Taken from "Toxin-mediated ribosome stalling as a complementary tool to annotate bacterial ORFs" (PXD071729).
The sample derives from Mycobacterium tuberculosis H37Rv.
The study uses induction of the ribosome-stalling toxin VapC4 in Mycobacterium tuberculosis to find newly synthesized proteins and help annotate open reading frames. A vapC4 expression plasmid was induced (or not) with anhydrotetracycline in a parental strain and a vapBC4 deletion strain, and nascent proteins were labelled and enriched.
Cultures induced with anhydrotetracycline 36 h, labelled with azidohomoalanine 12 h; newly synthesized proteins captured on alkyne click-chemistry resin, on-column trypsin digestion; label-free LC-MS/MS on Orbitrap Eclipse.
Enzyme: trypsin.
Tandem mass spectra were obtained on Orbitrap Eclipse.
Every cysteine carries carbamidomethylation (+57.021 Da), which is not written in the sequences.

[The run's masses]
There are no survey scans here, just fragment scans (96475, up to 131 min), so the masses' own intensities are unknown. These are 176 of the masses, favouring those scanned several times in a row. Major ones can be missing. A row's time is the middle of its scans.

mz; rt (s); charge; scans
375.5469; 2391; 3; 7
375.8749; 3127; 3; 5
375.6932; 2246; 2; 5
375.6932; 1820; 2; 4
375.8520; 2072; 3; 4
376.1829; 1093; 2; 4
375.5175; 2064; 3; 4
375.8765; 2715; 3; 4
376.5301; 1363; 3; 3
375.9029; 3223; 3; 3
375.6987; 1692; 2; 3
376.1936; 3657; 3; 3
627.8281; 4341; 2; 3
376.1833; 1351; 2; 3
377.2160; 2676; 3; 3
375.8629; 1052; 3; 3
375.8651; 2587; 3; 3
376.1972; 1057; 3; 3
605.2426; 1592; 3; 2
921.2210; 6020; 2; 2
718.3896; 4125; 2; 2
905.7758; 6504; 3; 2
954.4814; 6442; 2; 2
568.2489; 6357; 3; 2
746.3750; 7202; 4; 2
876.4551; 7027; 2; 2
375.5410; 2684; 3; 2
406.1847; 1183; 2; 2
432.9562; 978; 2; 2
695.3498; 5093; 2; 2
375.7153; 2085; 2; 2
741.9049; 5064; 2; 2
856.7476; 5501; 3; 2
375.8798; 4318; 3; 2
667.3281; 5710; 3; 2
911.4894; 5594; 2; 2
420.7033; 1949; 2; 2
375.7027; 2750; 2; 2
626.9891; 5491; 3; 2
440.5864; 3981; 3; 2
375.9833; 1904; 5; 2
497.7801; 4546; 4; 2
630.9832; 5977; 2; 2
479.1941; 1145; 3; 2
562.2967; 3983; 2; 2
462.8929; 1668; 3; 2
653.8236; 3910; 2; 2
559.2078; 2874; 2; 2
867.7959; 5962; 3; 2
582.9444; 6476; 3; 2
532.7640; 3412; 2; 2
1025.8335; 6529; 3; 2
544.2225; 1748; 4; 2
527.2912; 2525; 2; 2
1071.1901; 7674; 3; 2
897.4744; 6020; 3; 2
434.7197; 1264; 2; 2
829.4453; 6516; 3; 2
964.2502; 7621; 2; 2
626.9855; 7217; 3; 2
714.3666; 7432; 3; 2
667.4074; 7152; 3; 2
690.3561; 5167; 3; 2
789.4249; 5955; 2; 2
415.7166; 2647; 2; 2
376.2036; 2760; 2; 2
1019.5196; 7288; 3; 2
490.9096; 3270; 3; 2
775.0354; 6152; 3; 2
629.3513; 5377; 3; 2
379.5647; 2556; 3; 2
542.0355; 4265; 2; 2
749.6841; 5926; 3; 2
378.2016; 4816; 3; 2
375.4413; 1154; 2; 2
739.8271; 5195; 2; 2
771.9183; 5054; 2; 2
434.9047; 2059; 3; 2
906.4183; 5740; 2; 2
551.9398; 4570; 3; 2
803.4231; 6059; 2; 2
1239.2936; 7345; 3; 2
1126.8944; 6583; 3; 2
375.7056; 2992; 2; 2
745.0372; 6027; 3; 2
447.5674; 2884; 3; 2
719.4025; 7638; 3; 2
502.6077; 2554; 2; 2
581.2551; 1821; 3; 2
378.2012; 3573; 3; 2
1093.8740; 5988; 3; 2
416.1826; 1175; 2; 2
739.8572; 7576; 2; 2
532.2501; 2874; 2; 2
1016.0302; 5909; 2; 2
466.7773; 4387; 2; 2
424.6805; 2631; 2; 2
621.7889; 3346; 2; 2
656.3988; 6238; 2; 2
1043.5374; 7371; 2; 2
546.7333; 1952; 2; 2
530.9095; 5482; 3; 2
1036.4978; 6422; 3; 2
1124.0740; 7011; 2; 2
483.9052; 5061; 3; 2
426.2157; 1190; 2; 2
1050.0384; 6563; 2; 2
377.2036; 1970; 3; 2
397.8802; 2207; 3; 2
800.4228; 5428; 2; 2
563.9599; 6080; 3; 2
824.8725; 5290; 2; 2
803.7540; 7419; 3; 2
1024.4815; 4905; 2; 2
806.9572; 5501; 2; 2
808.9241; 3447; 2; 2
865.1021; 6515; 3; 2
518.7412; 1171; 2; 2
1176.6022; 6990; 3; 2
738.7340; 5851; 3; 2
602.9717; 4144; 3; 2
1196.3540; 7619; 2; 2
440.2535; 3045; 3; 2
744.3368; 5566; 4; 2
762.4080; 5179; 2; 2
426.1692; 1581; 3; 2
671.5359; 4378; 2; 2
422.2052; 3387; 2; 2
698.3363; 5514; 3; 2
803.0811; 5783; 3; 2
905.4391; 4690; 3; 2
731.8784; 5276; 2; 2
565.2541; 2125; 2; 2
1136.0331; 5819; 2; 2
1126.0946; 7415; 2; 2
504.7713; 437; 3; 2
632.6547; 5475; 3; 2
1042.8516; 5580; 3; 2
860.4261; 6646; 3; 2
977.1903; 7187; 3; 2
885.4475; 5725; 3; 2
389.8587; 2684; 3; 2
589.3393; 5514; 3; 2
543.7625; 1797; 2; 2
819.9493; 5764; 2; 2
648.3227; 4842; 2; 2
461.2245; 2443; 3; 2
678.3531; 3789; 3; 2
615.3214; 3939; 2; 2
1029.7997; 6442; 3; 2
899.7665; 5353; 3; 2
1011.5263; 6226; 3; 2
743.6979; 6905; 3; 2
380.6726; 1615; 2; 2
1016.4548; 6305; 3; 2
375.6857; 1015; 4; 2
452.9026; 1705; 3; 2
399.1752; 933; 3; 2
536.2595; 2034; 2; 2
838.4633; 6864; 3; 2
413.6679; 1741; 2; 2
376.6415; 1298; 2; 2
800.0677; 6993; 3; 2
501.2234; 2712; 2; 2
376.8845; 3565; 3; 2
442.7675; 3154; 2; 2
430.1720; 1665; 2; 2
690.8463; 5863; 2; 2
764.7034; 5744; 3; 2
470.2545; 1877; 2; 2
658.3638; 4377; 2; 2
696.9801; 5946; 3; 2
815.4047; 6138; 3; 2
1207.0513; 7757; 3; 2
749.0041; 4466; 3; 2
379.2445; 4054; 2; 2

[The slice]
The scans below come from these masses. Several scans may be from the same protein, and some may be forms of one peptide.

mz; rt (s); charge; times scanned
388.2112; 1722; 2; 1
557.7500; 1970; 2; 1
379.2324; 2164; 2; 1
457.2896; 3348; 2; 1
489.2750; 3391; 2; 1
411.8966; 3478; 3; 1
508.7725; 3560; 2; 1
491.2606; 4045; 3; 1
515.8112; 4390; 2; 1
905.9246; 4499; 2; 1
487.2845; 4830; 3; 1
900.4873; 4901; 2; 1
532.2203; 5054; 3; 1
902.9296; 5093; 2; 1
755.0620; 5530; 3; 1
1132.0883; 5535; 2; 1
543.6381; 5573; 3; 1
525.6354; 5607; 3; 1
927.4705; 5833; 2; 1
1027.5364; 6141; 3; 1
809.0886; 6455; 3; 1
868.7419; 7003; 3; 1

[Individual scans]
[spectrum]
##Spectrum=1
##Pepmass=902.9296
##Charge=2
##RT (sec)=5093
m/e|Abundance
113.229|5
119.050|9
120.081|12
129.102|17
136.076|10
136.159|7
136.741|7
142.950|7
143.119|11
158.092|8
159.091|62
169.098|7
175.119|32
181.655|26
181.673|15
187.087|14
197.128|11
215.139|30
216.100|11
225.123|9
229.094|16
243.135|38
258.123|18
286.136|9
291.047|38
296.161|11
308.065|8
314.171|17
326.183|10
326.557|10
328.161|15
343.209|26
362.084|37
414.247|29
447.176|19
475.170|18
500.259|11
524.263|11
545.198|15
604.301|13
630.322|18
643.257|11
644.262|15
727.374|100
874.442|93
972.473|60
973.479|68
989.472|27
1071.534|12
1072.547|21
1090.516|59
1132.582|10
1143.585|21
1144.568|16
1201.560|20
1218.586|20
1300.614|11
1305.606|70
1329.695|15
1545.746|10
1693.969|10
Fragment matches: y1 175.119, y3 343.209, y4 414.247, y6 630.322, y7 727.374, y8 874.442, y9 989.472, y10 1090.516, y11 1218.586, y12 1305.606, b2 243.135, b3 314.171, y1-NH3 158.092, y3-NH3 326.183, y11-NH3 1201.560, b2-H2O 225.123, b3-H2O 296.161, a2 215.139, internal AP 169.098, internal SQ 216.100, internal AW 258.123, immonium F 120.081, immonium W 159.091
Possible identities:
1. ELAWSQTDFPSEAPAR - near certain, 99%
Protein: Conserved hypothetical proline and threonine rich protein (Rv0312, O07239)

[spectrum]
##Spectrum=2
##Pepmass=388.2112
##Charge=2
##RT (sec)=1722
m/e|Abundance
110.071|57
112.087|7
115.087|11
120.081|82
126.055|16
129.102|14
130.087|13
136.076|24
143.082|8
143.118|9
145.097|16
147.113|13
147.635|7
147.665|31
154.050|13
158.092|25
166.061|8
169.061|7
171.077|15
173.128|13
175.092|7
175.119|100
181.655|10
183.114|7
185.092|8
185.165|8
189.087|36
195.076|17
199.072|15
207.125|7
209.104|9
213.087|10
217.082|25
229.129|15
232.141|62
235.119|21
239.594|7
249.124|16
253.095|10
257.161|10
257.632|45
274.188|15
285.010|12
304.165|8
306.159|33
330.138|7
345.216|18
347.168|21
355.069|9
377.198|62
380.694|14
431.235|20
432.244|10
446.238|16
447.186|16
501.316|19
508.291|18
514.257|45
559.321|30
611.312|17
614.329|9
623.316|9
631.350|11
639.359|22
Fragment matches: no assignments
Possible identities: not identified

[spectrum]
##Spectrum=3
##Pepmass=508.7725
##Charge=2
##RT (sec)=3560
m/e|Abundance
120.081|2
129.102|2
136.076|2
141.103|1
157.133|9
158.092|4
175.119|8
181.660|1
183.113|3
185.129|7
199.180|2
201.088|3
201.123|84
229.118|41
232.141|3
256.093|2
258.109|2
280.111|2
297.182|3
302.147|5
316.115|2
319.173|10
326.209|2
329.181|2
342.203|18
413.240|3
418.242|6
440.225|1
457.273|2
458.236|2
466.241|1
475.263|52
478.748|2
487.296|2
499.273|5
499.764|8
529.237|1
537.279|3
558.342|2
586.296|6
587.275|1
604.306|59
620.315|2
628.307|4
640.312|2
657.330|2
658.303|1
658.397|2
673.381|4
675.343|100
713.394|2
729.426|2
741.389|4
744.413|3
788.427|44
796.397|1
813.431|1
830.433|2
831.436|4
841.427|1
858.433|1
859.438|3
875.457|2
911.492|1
Fragment matches: y1 175.119, y2 232.141, y3 319.173, y4 418.242, y5 475.263, y6 604.306, y7 675.343, y8 788.427, b2 229.118, b3 342.203, b4 413.240, y1-NH3 158.092, y3-NH3 302.147, y5-NH3 458.236, y6-H2O 586.296, y6-NH3 587.275, y7-H2O 657.330, a2 201.123, prec-H2O²⁺ 499.764, internal LA-CO 157.133, internal LA 185.129, internal AE 201.088, internal AEG 258.109
Possible identities:
1. DLLAEGVSGR - near certain, 99%
Protein: Phosphoglycerate kinase (pgk, P9WID1)
Apparently also in the isolation window: ARDDAVLVM(ox)AGAYR [z=3] - y4 466.241, b5 529.237, y5 537.279, b6 628.307, b7 741.389

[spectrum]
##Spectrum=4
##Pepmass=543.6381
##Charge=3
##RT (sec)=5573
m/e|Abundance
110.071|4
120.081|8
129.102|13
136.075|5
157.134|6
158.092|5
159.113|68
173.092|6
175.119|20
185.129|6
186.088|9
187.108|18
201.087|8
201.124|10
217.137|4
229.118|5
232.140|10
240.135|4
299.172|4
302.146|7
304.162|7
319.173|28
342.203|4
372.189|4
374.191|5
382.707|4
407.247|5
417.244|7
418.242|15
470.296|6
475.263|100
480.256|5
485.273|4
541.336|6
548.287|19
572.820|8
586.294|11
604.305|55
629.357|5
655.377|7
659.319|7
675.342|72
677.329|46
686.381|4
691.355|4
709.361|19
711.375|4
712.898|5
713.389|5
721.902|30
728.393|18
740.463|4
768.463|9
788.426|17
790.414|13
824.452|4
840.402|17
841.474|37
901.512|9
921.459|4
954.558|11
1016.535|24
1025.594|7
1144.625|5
Compared with scan 3, this peptide measures about 612.36 Da heavier. Recurring here: that scan's y1, y2, y3, y4, y5, y6, y7 and y8. Moved by the same mass: that scan's b2 to 841.474 (b8 here), b3 to 954.558 (b9 here), b4 to 1025.594 (b10 here).
Fragment matches: y1 175.119, y2 232.140, y3 319.173, y4 418.242, y5 475.263, y6 604.305, y7 675.342, y8 788.426, y9 901.512, y10 1016.535, y11 1144.625, y11²⁺ 572.820, y12²⁺ 629.357, y13²⁺ 686.381, y14²⁺ 721.902, b2 187.108, b4 372.189, b5 485.273, b7 728.393, b8 841.474, b9 954.558, b10 1025.594, y1-NH3 158.092, y3-NH3 302.146, y6-H2O 586.294, y14-H2O²⁺ 712.898, y14-NH3²⁺ 713.389, b3-H2O 240.135, b7-NH3 711.375, b8-NH3 824.452, a2 159.113, internal LA-CO 157.134, internal AE-CO 173.092, internal LA 185.129, internal AN 186.088, internal AE 201.087, internal DL-CO 201.124, internal DL 229.118, internal ANL 299.172, internal DLL 342.203, internal LKDL 470.296
Possible identities:
1. SVANLKDLLAEGVSGR - near certain, 99%
Protein: Phosphoglycerate kinase (pgk, P9WID1)

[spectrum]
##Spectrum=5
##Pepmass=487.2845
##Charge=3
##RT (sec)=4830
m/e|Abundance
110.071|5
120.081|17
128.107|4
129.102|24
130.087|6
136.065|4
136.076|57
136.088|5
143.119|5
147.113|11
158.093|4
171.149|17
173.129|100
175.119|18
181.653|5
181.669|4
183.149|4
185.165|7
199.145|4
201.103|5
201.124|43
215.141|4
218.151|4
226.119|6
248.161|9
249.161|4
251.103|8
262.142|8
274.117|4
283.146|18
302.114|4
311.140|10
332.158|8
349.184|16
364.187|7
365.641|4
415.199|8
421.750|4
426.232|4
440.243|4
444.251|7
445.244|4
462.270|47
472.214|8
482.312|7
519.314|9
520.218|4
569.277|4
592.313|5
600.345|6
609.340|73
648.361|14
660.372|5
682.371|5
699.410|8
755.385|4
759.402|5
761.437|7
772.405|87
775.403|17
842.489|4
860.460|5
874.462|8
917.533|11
Fragment matches: y1 147.113, y2 248.161, y5 519.314, y6 648.361, y7 761.437, y9 917.533, b6 600.345, b7 699.410, y1-H2O 129.102, y1-NH3 130.087, y8-H2O 842.489, y8-H2O²⁺ 421.750, b7-NH3 682.371, b9-H2O²⁺ 462.270
Possible identities:
1. VSDKLGVIESLATK - near certain, 99%
Protein: Phosphoglycerate kinase (pgk, P9WID1)
Apparently also in the isolation window: SLYFLSSR [z=2] - y1 175.119, b2 201.124, y3 349.184, b3 364.187, y5 609.340, y6 772.405

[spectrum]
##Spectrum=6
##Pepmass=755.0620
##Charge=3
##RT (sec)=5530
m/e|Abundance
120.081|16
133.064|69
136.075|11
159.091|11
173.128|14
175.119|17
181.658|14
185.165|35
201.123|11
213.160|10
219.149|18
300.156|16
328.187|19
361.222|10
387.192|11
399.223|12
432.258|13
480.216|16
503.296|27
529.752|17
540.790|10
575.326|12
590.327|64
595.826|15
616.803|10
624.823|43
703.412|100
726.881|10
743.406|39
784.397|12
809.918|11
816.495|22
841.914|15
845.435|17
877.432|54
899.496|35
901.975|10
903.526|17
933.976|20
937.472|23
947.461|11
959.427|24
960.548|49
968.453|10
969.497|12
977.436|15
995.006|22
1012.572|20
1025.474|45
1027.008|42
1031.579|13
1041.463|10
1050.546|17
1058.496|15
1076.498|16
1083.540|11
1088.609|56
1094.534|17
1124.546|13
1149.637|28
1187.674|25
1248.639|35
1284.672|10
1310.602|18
Fragment matches: y1 175.119, y3 361.222, y4 432.258, y5 503.296, y6 590.327, y7 703.412, y8 816.495, y9 903.526, y10 960.548, y11 1031.579, y12 1088.609, y13 1187.674, b10 977.436, b11 1076.498, y16-NH3²⁺ 743.406, b10-H2O 959.427, b11-H2O 1058.496, a2 219.149, immonium F 120.081
Possible identities:
1. FVNGGSAQESVVGAGSIISAASVR - near certain, 99%
Protein: Glucose-1-phosphate adenylyltransferase (glgC, P9WN43)
Apparently also in the isolation window: VLDALADDM(ox)GVHLGVPTVEAAR [z=3] - b2 213.160, b3 328.187, b4 399.223, y9 899.496, y11 1149.637

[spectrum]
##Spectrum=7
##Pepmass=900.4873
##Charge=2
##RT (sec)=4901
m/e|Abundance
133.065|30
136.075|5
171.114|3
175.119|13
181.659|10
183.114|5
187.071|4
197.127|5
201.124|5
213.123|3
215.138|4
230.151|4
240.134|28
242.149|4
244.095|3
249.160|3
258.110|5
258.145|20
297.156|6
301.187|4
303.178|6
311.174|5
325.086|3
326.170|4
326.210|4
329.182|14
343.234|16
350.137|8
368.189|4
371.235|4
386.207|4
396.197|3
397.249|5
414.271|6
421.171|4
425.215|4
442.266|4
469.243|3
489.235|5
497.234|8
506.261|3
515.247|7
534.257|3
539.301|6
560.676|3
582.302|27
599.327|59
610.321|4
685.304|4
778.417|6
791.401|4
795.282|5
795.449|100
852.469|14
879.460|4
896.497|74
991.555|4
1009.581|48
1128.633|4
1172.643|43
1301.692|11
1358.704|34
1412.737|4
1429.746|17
Fragment matches: y1 175.119, y2 303.178, y5 599.327, y7 795.449, y8 896.497, y9 1009.581, y10 1172.643, y11 1301.692, y12 1358.704, y13 1429.746, b2 201.124, b3 258.145, b5 442.266, b8 791.401, y5-NH3 582.302, y7-NH3 778.417, b2-H2O 183.114, b3-H2O 240.134, b7-H2O 610.321, a3 230.151, a5 414.271, internal GL 171.114, internal GE 187.071, internal PV 197.127, internal IT 215.138, internal GLA 242.149, internal AGE 258.110, internal PAQ 297.156, internal SGLA 329.182, internal GEY 350.137, internal AGEY 421.171, internal PAQQ 425.215, immonium Y 136.075
Possible identities:
1. LSGLAGEYITPVPAQQR - near certain, 99%
Protein: Glucose-1-phosphate adenylyltransferase (glgC, P9WN43)

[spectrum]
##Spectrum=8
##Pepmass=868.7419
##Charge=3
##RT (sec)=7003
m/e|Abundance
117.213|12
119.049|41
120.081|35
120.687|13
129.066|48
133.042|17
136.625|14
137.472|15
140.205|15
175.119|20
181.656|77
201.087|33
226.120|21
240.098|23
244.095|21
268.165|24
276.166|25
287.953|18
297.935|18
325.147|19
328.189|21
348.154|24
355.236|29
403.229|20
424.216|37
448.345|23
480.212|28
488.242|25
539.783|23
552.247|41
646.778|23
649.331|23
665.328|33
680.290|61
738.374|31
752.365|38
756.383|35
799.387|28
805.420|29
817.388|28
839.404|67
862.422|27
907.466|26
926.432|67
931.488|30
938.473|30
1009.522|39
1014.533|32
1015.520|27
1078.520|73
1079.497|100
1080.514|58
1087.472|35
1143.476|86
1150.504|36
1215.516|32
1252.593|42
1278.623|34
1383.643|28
Fragment matches: y1 175.119, y2 276.166, y4 552.247, y5 665.328, y6 752.365, y7 839.404, y8 926.432, y10 1143.476, b8 817.388, y8-CH4SO 862.422, b8-H2O 799.387, internal FAE 348.154, immonium F 120.081, immonium C(cam) 133.042
Possible identities:
1. LSTDVATELFAELAGCSSSIEM(ox)TR - very likely, 90%
Protein: Conserved hypothetical proline and threonine rich protein (Rv0312, O07239)
Apparently also in the isolation window: LLQMGDAAVSLMDAFR [z=2] - b3 355.236, y8 938.473, y12 1252.593, y13 1383.643

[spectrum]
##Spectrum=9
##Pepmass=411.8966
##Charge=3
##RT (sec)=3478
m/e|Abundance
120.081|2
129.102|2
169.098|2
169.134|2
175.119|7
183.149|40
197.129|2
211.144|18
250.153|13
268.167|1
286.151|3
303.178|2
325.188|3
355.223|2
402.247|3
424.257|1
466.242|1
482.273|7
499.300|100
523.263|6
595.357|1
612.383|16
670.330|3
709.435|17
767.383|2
Fragment matches: y1 175.119, y4 466.242, y5 523.263, y6 670.330, y7 767.383, immonium F 120.081
Possible identities:
1. AKPAVPFGGAYR - very likely, 90%
Protein: Glucose-1-phosphate adenylyltransferase (glgC, P9WN43)
Apparently also in the isolation window: LPIPVQR [z=2] - b2 211.144, y2 303.178, y3 402.247, y4 499.300, y5 612.383, y6 709.435

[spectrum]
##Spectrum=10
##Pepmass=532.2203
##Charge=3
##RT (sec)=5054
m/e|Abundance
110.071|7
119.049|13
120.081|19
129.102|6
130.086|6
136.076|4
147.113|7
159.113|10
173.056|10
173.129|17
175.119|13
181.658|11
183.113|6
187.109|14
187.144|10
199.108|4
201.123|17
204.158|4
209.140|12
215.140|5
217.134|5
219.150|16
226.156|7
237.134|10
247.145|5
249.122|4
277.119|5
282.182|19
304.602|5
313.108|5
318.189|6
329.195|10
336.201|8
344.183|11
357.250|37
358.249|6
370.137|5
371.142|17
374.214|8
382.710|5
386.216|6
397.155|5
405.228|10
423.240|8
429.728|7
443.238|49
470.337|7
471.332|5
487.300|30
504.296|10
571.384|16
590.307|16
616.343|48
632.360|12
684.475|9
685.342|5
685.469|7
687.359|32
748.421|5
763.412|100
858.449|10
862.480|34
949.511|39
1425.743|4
Fragment matches: no assignments
Possible identities: no confident match
A peptide near this m/z would explain some peaks: LSVFELQAR [z=2] - y1 175.119, b2 201.123, y3 374.214, y4 487.300, y5 616.343, y6 763.412, y7 862.480, y8 949.511

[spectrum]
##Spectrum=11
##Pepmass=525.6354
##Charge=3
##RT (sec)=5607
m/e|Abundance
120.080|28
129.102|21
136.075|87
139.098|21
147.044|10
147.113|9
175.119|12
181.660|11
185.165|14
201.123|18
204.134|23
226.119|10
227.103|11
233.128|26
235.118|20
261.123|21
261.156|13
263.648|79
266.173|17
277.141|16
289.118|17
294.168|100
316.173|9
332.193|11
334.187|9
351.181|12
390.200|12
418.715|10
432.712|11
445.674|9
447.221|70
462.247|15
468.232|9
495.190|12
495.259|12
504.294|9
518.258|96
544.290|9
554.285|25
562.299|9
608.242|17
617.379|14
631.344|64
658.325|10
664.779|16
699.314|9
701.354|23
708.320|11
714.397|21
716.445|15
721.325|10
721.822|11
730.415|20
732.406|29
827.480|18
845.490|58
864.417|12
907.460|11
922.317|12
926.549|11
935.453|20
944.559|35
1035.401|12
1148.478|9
Fragment matches: y1 147.113, y2 204.134, y4 390.200, y5 447.221, y6 518.258, y7 631.344, y7²⁺ 316.173, y8 730.415, b5 562.299, b7 732.406, b8 845.490, b9 944.559, y1-H2O 129.102, b5-H2O 544.290, b7-H2O 714.397, b8-H2O 827.480, b9-H2O 926.549, a2 201.123, internal VPH 334.187, internal PHVLG 504.294, internal PHVLGI 617.379
Possible identities:
1. EVPHVLGIVLAGGEGK - near certain, 99%
Protein: Glucose-1-phosphate adenylyltransferase (glgC, P9WN43)

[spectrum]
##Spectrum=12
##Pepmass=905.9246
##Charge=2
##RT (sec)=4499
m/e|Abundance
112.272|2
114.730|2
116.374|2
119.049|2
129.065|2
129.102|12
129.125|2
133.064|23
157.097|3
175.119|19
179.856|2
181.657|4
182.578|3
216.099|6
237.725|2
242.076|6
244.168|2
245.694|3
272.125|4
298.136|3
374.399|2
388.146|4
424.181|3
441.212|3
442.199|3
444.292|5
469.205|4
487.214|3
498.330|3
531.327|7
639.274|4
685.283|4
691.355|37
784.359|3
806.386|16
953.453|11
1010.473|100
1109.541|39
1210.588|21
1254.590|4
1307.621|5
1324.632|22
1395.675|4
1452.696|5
Fragment matches: y1 175.119, y4 444.292, y5 531.327, y6 691.355, y7 806.386, y8 953.453, y9 1010.473, y10 1109.541, y11 1210.588, y12 1324.632, y13 1395.675, y14 1452.696, b2 157.097, b3 272.125, b6 487.214, b6-H2O 469.205, b8-NH3 685.283, a2 129.102, internal GA 129.065, internal NT 216.099
Possible identities:
1. GVDSGANTVGFDCSGLVR - near certain, 99%
Protein: Peptidoglycan endopeptidase RipB (ripB, P9WHU5)

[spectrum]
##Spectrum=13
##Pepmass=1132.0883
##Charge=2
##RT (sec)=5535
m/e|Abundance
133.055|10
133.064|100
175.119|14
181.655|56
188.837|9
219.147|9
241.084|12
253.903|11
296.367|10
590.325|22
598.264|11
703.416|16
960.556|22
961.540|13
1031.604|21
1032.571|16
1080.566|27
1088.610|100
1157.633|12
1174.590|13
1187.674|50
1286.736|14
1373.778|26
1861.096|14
Same neutral mass as scan 6, at another charge and at about the same time. Shared peaks include scan 6's y1, y6, y7, y10, y12 and y13.
Fragment matches: y1 175.119, y6 590.325, y7 703.416, y10 960.556, y11 1031.604, y12 1088.610, y13 1187.674, y14 1286.736, y15 1373.778, a2 219.147
Possible identities:
1. FVNGGSAQESVVGAGSIISAASVR - very likely, 90%
Protein: Glucose-1-phosphate adenylyltransferase (glgC, P9WN43)

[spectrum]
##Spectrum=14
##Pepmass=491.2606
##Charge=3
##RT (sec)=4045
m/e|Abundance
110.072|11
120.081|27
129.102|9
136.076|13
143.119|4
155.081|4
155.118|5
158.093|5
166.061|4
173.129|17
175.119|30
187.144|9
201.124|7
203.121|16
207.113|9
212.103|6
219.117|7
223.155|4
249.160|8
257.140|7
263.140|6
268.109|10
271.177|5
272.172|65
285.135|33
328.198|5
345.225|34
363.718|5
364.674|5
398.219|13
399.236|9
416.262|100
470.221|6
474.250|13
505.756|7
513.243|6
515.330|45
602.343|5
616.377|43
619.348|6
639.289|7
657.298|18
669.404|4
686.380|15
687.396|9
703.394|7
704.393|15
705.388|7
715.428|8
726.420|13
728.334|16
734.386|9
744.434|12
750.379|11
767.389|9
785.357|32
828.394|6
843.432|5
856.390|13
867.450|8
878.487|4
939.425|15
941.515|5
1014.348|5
Fragment matches: y1 175.119, y3 345.225, y4 416.262, y5 515.330, y6 616.377, y8 744.434, b2 285.135, b3 398.219, b4 513.243, b6 657.298, b7 728.334, b7²⁺ 364.674, b8 785.357, b9 856.390, y1-NH3 158.093, y2-NH3 271.177, y3-NH3 328.198, y4-NH3 399.236, y7-H2O 669.404, y8-H2O 726.420, y8-H2O²⁺ 363.718, y11-H2O 941.515, b6-H2O 639.289, b10-H2O 939.425, b10-H2O²⁺ 470.221, a2 257.140, a9 828.394, internal TV-CO 173.129, internal TV 201.124, immonium H 110.072, immonium F 120.081
Possible identities:
1. FHIDSGAGATVAGIR - near certain, 99%
Protein: Glucose-1-phosphate adenylyltransferase (glgC, P9WN43)
Apparently also in the isolation window: FSTADAYLKPAMR [z=3] - y4 474.250, y5 602.343, y6 715.428, y7 878.487

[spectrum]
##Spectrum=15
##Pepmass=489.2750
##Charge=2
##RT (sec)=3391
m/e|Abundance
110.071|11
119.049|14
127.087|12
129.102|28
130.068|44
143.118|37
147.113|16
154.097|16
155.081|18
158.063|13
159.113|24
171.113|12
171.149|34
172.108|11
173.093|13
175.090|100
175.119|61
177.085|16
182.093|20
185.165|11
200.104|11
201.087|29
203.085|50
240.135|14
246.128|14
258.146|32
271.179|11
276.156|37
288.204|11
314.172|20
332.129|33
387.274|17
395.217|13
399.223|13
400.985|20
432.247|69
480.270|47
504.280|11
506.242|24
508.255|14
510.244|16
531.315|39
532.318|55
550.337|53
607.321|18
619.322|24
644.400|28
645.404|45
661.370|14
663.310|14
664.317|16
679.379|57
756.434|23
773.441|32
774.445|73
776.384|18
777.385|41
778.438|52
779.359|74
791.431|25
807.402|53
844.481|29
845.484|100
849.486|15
Fragment matches: y1 175.119, y2 288.204, y3 387.274, y4 550.337, y5 679.379, y7 849.486, b2 200.104, y5-H2O 661.370, b2-H2O 182.093, a2 172.108, a3 271.179, prec-H2O²⁺ 480.270
Possible identities:
1. QAVEYVIR - near certain, 99%
Protein: Peptidoglycan endopeptidase RipB (ripB, P9WHU5)
Apparently also in the isolation window: MAELVGVEK [z=2] - y1 147.113, b2 203.085, y2 276.156, b3 332.129, y4 432.247, y5 531.315, y6 644.400, y7 773.441, y8 844.481

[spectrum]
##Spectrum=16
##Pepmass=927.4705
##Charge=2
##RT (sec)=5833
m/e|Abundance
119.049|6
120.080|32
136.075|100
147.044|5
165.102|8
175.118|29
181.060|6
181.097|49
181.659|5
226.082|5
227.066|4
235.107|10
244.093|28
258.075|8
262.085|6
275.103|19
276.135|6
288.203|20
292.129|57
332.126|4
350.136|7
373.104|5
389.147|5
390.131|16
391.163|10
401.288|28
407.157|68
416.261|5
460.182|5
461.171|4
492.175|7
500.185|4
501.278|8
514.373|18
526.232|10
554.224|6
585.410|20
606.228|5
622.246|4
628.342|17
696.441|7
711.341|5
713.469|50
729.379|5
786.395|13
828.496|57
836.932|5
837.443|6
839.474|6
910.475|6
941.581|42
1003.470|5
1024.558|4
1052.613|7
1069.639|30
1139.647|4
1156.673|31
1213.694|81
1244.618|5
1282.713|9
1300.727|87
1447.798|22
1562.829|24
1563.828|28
Fragment matches: y1 175.118, y2 288.203, y3 401.288, y4 514.373, y5 585.410, y6 713.469, y7 828.496, y8 941.581, y9 1069.639, y10 1156.673, y11 1213.694, y12 1300.727, y13 1447.798, y14 1562.829, b2 292.129, b3 407.157, b4 554.224, y6-NH3 696.441, y9-NH3 1052.613, y10-NH3 1139.647, y12-H2O 1282.713, y15-H2O²⁺ 836.932, b2-NH3 275.103, b3-H2O 389.147, b3-NH3 390.131, a4 526.232, internal FS 235.107, internal QD 244.093, internal DFS-H2O 332.126, internal DFS 350.136, internal QDF 391.163, immonium F 120.080, immonium Y 136.075, y14 M+1 1563.828
Possible identities:
1. YQDFSGSQIDQALLLR - near certain, 99%
Protein: Conserved hypothetical proline and threonine rich protein (Rv0312, O07239)

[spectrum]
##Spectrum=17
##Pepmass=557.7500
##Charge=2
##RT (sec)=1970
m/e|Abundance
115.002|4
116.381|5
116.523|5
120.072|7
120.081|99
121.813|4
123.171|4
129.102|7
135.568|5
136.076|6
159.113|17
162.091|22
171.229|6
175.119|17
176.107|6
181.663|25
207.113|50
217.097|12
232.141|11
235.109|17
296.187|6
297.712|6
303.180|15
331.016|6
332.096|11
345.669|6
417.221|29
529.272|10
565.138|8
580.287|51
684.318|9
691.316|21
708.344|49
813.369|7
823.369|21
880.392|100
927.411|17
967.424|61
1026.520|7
Fragment matches: y1 175.119, y2 232.141, y3 303.180, y4 417.221, y5 580.287, y6 708.344, y7 823.369, y8 880.392, y9 967.424, b2 235.109, y6-NH3 691.316, b2-H2O 217.097, a2 207.113, immonium F 120.081, immonium Y 136.076
Possible identities:
1. FSGDQYNAGR - near certain, 99%
Protein: Peptidoglycan endopeptidase RipB (ripB, P9WHU5)

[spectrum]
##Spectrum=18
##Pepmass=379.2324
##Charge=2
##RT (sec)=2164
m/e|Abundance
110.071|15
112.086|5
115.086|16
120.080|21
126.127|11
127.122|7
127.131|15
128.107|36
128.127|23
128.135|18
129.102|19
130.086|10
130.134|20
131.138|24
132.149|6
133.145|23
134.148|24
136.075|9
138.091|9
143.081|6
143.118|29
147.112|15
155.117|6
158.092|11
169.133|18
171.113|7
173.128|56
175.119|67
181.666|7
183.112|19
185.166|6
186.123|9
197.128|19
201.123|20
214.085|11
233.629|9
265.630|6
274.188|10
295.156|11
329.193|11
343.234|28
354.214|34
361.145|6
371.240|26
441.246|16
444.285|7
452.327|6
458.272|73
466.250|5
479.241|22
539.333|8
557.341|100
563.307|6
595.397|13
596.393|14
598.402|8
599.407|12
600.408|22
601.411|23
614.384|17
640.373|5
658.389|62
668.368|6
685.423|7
Fragment matches: y1 175.119, y2 274.188, y3 371.240, y4 458.272, y5 557.341, y6 658.389, b2 201.123, y1-NH3 158.092, y3-NH3 354.214, y4-NH3 441.246, y5-H2O 539.333, y6-H2O 640.373, b2-H2O 183.112, a2 173.128, internal PV-CO 169.133, internal PV 197.128, immonium R-NH3 112.086
Possible identities:
1. VTVSPVR - near certain, 99%
Protein: Peptidoglycan endopeptidase RipB (ripB, P9WHU5)
Apparently also in the isolation window: AAGLTPVK [z=2] - b2 143.081, y1 147.112, y3 343.234, y4 444.285, y6 614.384, y7 685.423

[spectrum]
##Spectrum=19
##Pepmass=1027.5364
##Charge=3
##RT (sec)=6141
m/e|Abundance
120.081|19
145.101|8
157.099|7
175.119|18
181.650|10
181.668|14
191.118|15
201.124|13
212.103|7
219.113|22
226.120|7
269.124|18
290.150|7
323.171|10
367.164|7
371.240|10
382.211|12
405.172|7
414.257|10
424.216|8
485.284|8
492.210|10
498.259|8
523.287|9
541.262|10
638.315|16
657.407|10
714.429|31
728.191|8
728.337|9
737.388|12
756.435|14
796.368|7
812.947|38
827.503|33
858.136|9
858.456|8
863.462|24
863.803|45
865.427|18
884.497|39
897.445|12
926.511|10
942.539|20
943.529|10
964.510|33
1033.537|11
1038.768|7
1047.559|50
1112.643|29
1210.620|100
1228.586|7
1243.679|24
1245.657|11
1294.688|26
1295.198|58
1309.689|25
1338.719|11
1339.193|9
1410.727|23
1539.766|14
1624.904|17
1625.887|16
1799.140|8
Fragment matches: y1 175.119, y6 657.407, y7 714.429, y8 827.503, y8²⁺ 414.257, y9 942.539, y11 1112.643, y12 1243.679, y16 1624.904, y16²⁺ 812.947, y19²⁺ 926.511, y21²⁺ 1033.537, y26²⁺ 1294.688, b2 219.113, b3 290.150, b4 405.172, b5 492.210, b12 1228.586, b8-H2O 796.368, a2 191.118, internal GPG 212.103, internal PNG 269.124, internal PPQ 323.171, internal AVPN 382.211, internal PPQTV 523.287, internal PQTVD 541.262, internal PPQTVD 638.315, immonium F 120.081, y26²⁺ M+1 1295.198
Possible identities:
1. FAADSPPQTVDVGAVPNGLMGLDIGPGSIKR as its M+1 isotope - very likely, 90%
Protein: Phosphoglycerate kinase (pgk, P9WID1)

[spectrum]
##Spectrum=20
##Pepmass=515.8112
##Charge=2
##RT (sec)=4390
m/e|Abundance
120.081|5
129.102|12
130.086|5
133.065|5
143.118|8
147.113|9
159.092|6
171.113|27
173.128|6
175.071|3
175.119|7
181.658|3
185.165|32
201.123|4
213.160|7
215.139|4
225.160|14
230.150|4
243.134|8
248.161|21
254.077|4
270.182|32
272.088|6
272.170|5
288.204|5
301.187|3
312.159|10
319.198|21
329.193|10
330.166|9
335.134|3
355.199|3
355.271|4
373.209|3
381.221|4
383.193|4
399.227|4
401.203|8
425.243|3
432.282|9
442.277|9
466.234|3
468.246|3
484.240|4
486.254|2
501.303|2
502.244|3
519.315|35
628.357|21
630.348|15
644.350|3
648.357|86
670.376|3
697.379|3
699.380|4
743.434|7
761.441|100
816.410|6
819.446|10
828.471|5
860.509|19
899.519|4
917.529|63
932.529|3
Against scan 5, the neutral mass is about 429.22 Da lighter. The peaks in common include scan 5's y1, y2, y5, y6, y7 and y9. Shifted by that mass: scan 5's b7 to 270.182 (b3 here).
Fragment matches: y1 147.113, y2 248.161, y3 319.198, y4 432.282, y5 519.315, y6 648.357, y7 761.441, y7²⁺ 381.221, y8 860.509, y9 917.529, b2 171.113, b3 270.182, y1-H2O 129.102, y1-NH3 130.086, y2-H2O 230.150, y3-H2O 301.187, y5-H2O 501.303, y6-H2O 630.348, y7-H2O 743.434, y9-H2O 899.519, a2 143.118, internal SL-CO 173.128, internal VI-CO 185.165, internal SL 201.123, internal VI 213.160, internal IE-CO 215.139, internal IE 243.134, internal IES 330.166, internal SLAT 373.209, internal GVIE 399.227, internal ESLA 401.203
Possible identities:
1. LGVIESLATK - near certain, 99%
Protein: Phosphoglycerate kinase (pgk, P9WID1)
Apparently also in the isolation window: DSSIWIGPR [z=2] - y1 175.119, y2 272.170, y3 329.193, y4 442.277, y5 628.357, y7 828.471

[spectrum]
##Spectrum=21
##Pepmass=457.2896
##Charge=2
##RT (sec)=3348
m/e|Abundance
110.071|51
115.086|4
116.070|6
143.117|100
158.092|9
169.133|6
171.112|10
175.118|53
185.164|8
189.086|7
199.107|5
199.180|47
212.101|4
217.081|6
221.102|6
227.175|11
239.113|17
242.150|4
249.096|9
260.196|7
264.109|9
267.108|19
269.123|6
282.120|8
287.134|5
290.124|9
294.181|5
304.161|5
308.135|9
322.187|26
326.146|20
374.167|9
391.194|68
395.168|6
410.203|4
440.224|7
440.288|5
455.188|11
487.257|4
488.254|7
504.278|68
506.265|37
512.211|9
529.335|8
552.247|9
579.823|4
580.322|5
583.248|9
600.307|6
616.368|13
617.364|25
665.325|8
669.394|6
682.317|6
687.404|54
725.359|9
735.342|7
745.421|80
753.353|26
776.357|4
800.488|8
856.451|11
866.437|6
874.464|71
Fragment matches: y2 260.196, y5 529.335, y6 616.368, y7 687.404, y8 800.488, b2 227.175, y4-H2O 440.288, y7-H2O 669.394, a2 199.180
Possible identities:
1. IIASAPTLK - very likely, 90%
Protein: Phosphoglycerate kinase (pgk, P9WID1)
Apparently also in the isolation window: GLSTHEGALLSER [z=3] - b2 171.112, y1 175.118, y2 304.161, y3 391.194, y4 504.278, y5 617.364, b7 682.317, y7 745.421, b8 753.353, b9 866.437, y8 874.464

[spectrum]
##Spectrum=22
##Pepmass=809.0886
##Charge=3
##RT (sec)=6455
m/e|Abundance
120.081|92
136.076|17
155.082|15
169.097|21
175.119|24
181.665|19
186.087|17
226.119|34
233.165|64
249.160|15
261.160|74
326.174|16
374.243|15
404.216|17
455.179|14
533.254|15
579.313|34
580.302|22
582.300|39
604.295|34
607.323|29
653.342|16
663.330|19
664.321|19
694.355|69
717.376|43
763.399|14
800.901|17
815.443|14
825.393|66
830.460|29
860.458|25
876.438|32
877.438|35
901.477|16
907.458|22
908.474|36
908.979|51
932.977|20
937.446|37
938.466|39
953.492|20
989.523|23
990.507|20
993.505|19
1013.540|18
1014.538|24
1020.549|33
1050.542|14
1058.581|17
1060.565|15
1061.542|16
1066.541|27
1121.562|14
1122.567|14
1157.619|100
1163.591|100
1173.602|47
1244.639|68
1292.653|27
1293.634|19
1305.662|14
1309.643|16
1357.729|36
Fragment matches: y1 175.119, y5 607.323, y6 694.355, y7 825.393, y8 938.466, y10 1066.541, y11 1163.591, y11²⁺ 582.300, y12 1292.653, b9 907.458, b10 1020.549, internal PGA 226.119, immonium F 120.081
Possible identities:
1. IGVPSQNPNLIEPGALMSGFVER - very likely, 90%
Protein: Conserved hypothetical proline and threonine rich protein (Rv0312, O07239)

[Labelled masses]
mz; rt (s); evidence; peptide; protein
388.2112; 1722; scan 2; unknown; -
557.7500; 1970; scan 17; FSGDQYNAGR; ripB
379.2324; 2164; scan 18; VTVSPVR; ripB
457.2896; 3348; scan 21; IIASAPTLK; pgk
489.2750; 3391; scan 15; QAVEYVIR; ripB
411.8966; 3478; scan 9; AKPAVPFGGAYR; glgC
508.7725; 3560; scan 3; DLLAEGVSGR; pgk
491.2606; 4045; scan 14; FHIDSGAGATVAGIR; glgC
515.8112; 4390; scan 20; LGVIESLATK; pgk
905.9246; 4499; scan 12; GVDSGANTVGFDCSGLVR; ripB
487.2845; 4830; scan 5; VSDKLGVIESLATK; pgk
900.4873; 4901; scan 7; LSGLAGEYITPVPAQQR; glgC
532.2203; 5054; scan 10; unknown; -
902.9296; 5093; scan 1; ELAWSQTDFPSEAPAR; Conserved hypothetical proline and threonine rich protein (O07239)
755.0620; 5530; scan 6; FVNGGSAQESVVGAGSIISAASVR; glgC
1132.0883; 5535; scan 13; FVNGGSAQESVVGAGSIISAASVR; glgC
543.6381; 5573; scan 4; SVANLKDLLAEGVSGR; pgk
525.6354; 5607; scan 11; EVPHVLGIVLAGGEGK; glgC
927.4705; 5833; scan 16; YQDFSGSQIDQALLLR; Conserved hypothetical proline and threonine rich protein (O07239)
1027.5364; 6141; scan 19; FAADSPPQTVDVGAVPNGLMGLDIGPGSIKR as its M+1 isotope; pgk
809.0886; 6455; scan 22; IGVPSQNPNLIEPGALMSGFVER; Conserved hypothetical proline and threonine rich protein (O07239)
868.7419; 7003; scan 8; LSTDVATELFAELAGCSSSIEM(ox)TR; Conserved hypothetical proline and threonine rich protein (O07239)

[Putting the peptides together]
- Scans 1, 8, 16 and 22: 4 peptides of Conserved hypothetical proline and threonine rich protein (Rv0312, O07239). These scans cover residues 40-62, 196-211, 247-270 and 393-408 of its 620 residues.
- Scans 3, 4, 5, 19, 20 and 21: 6 peptides of Phosphoglycerate kinase (pgk, P9WID1). These scans cover residues 2-17, 41-49, 209-222 and 280-310 of its 412 residues.
- Scans 6, 7, 9, 11, 13 and 14: 5 peptides of Glucose-1-phosphate adenylyltransferase (glgC, P9WN43). These scans cover residues 3-18, 28-39, 77-93, 140-154 and 304-327 of its 404 residues.
- Scans 12, 15, 17 and 18: 4 peptides of Peptidoglycan endopeptidase RipB (ripB, P9WHU5). These scans cover residues 110-117, 140-157, 170-179 and 221-227 of its 241 residues.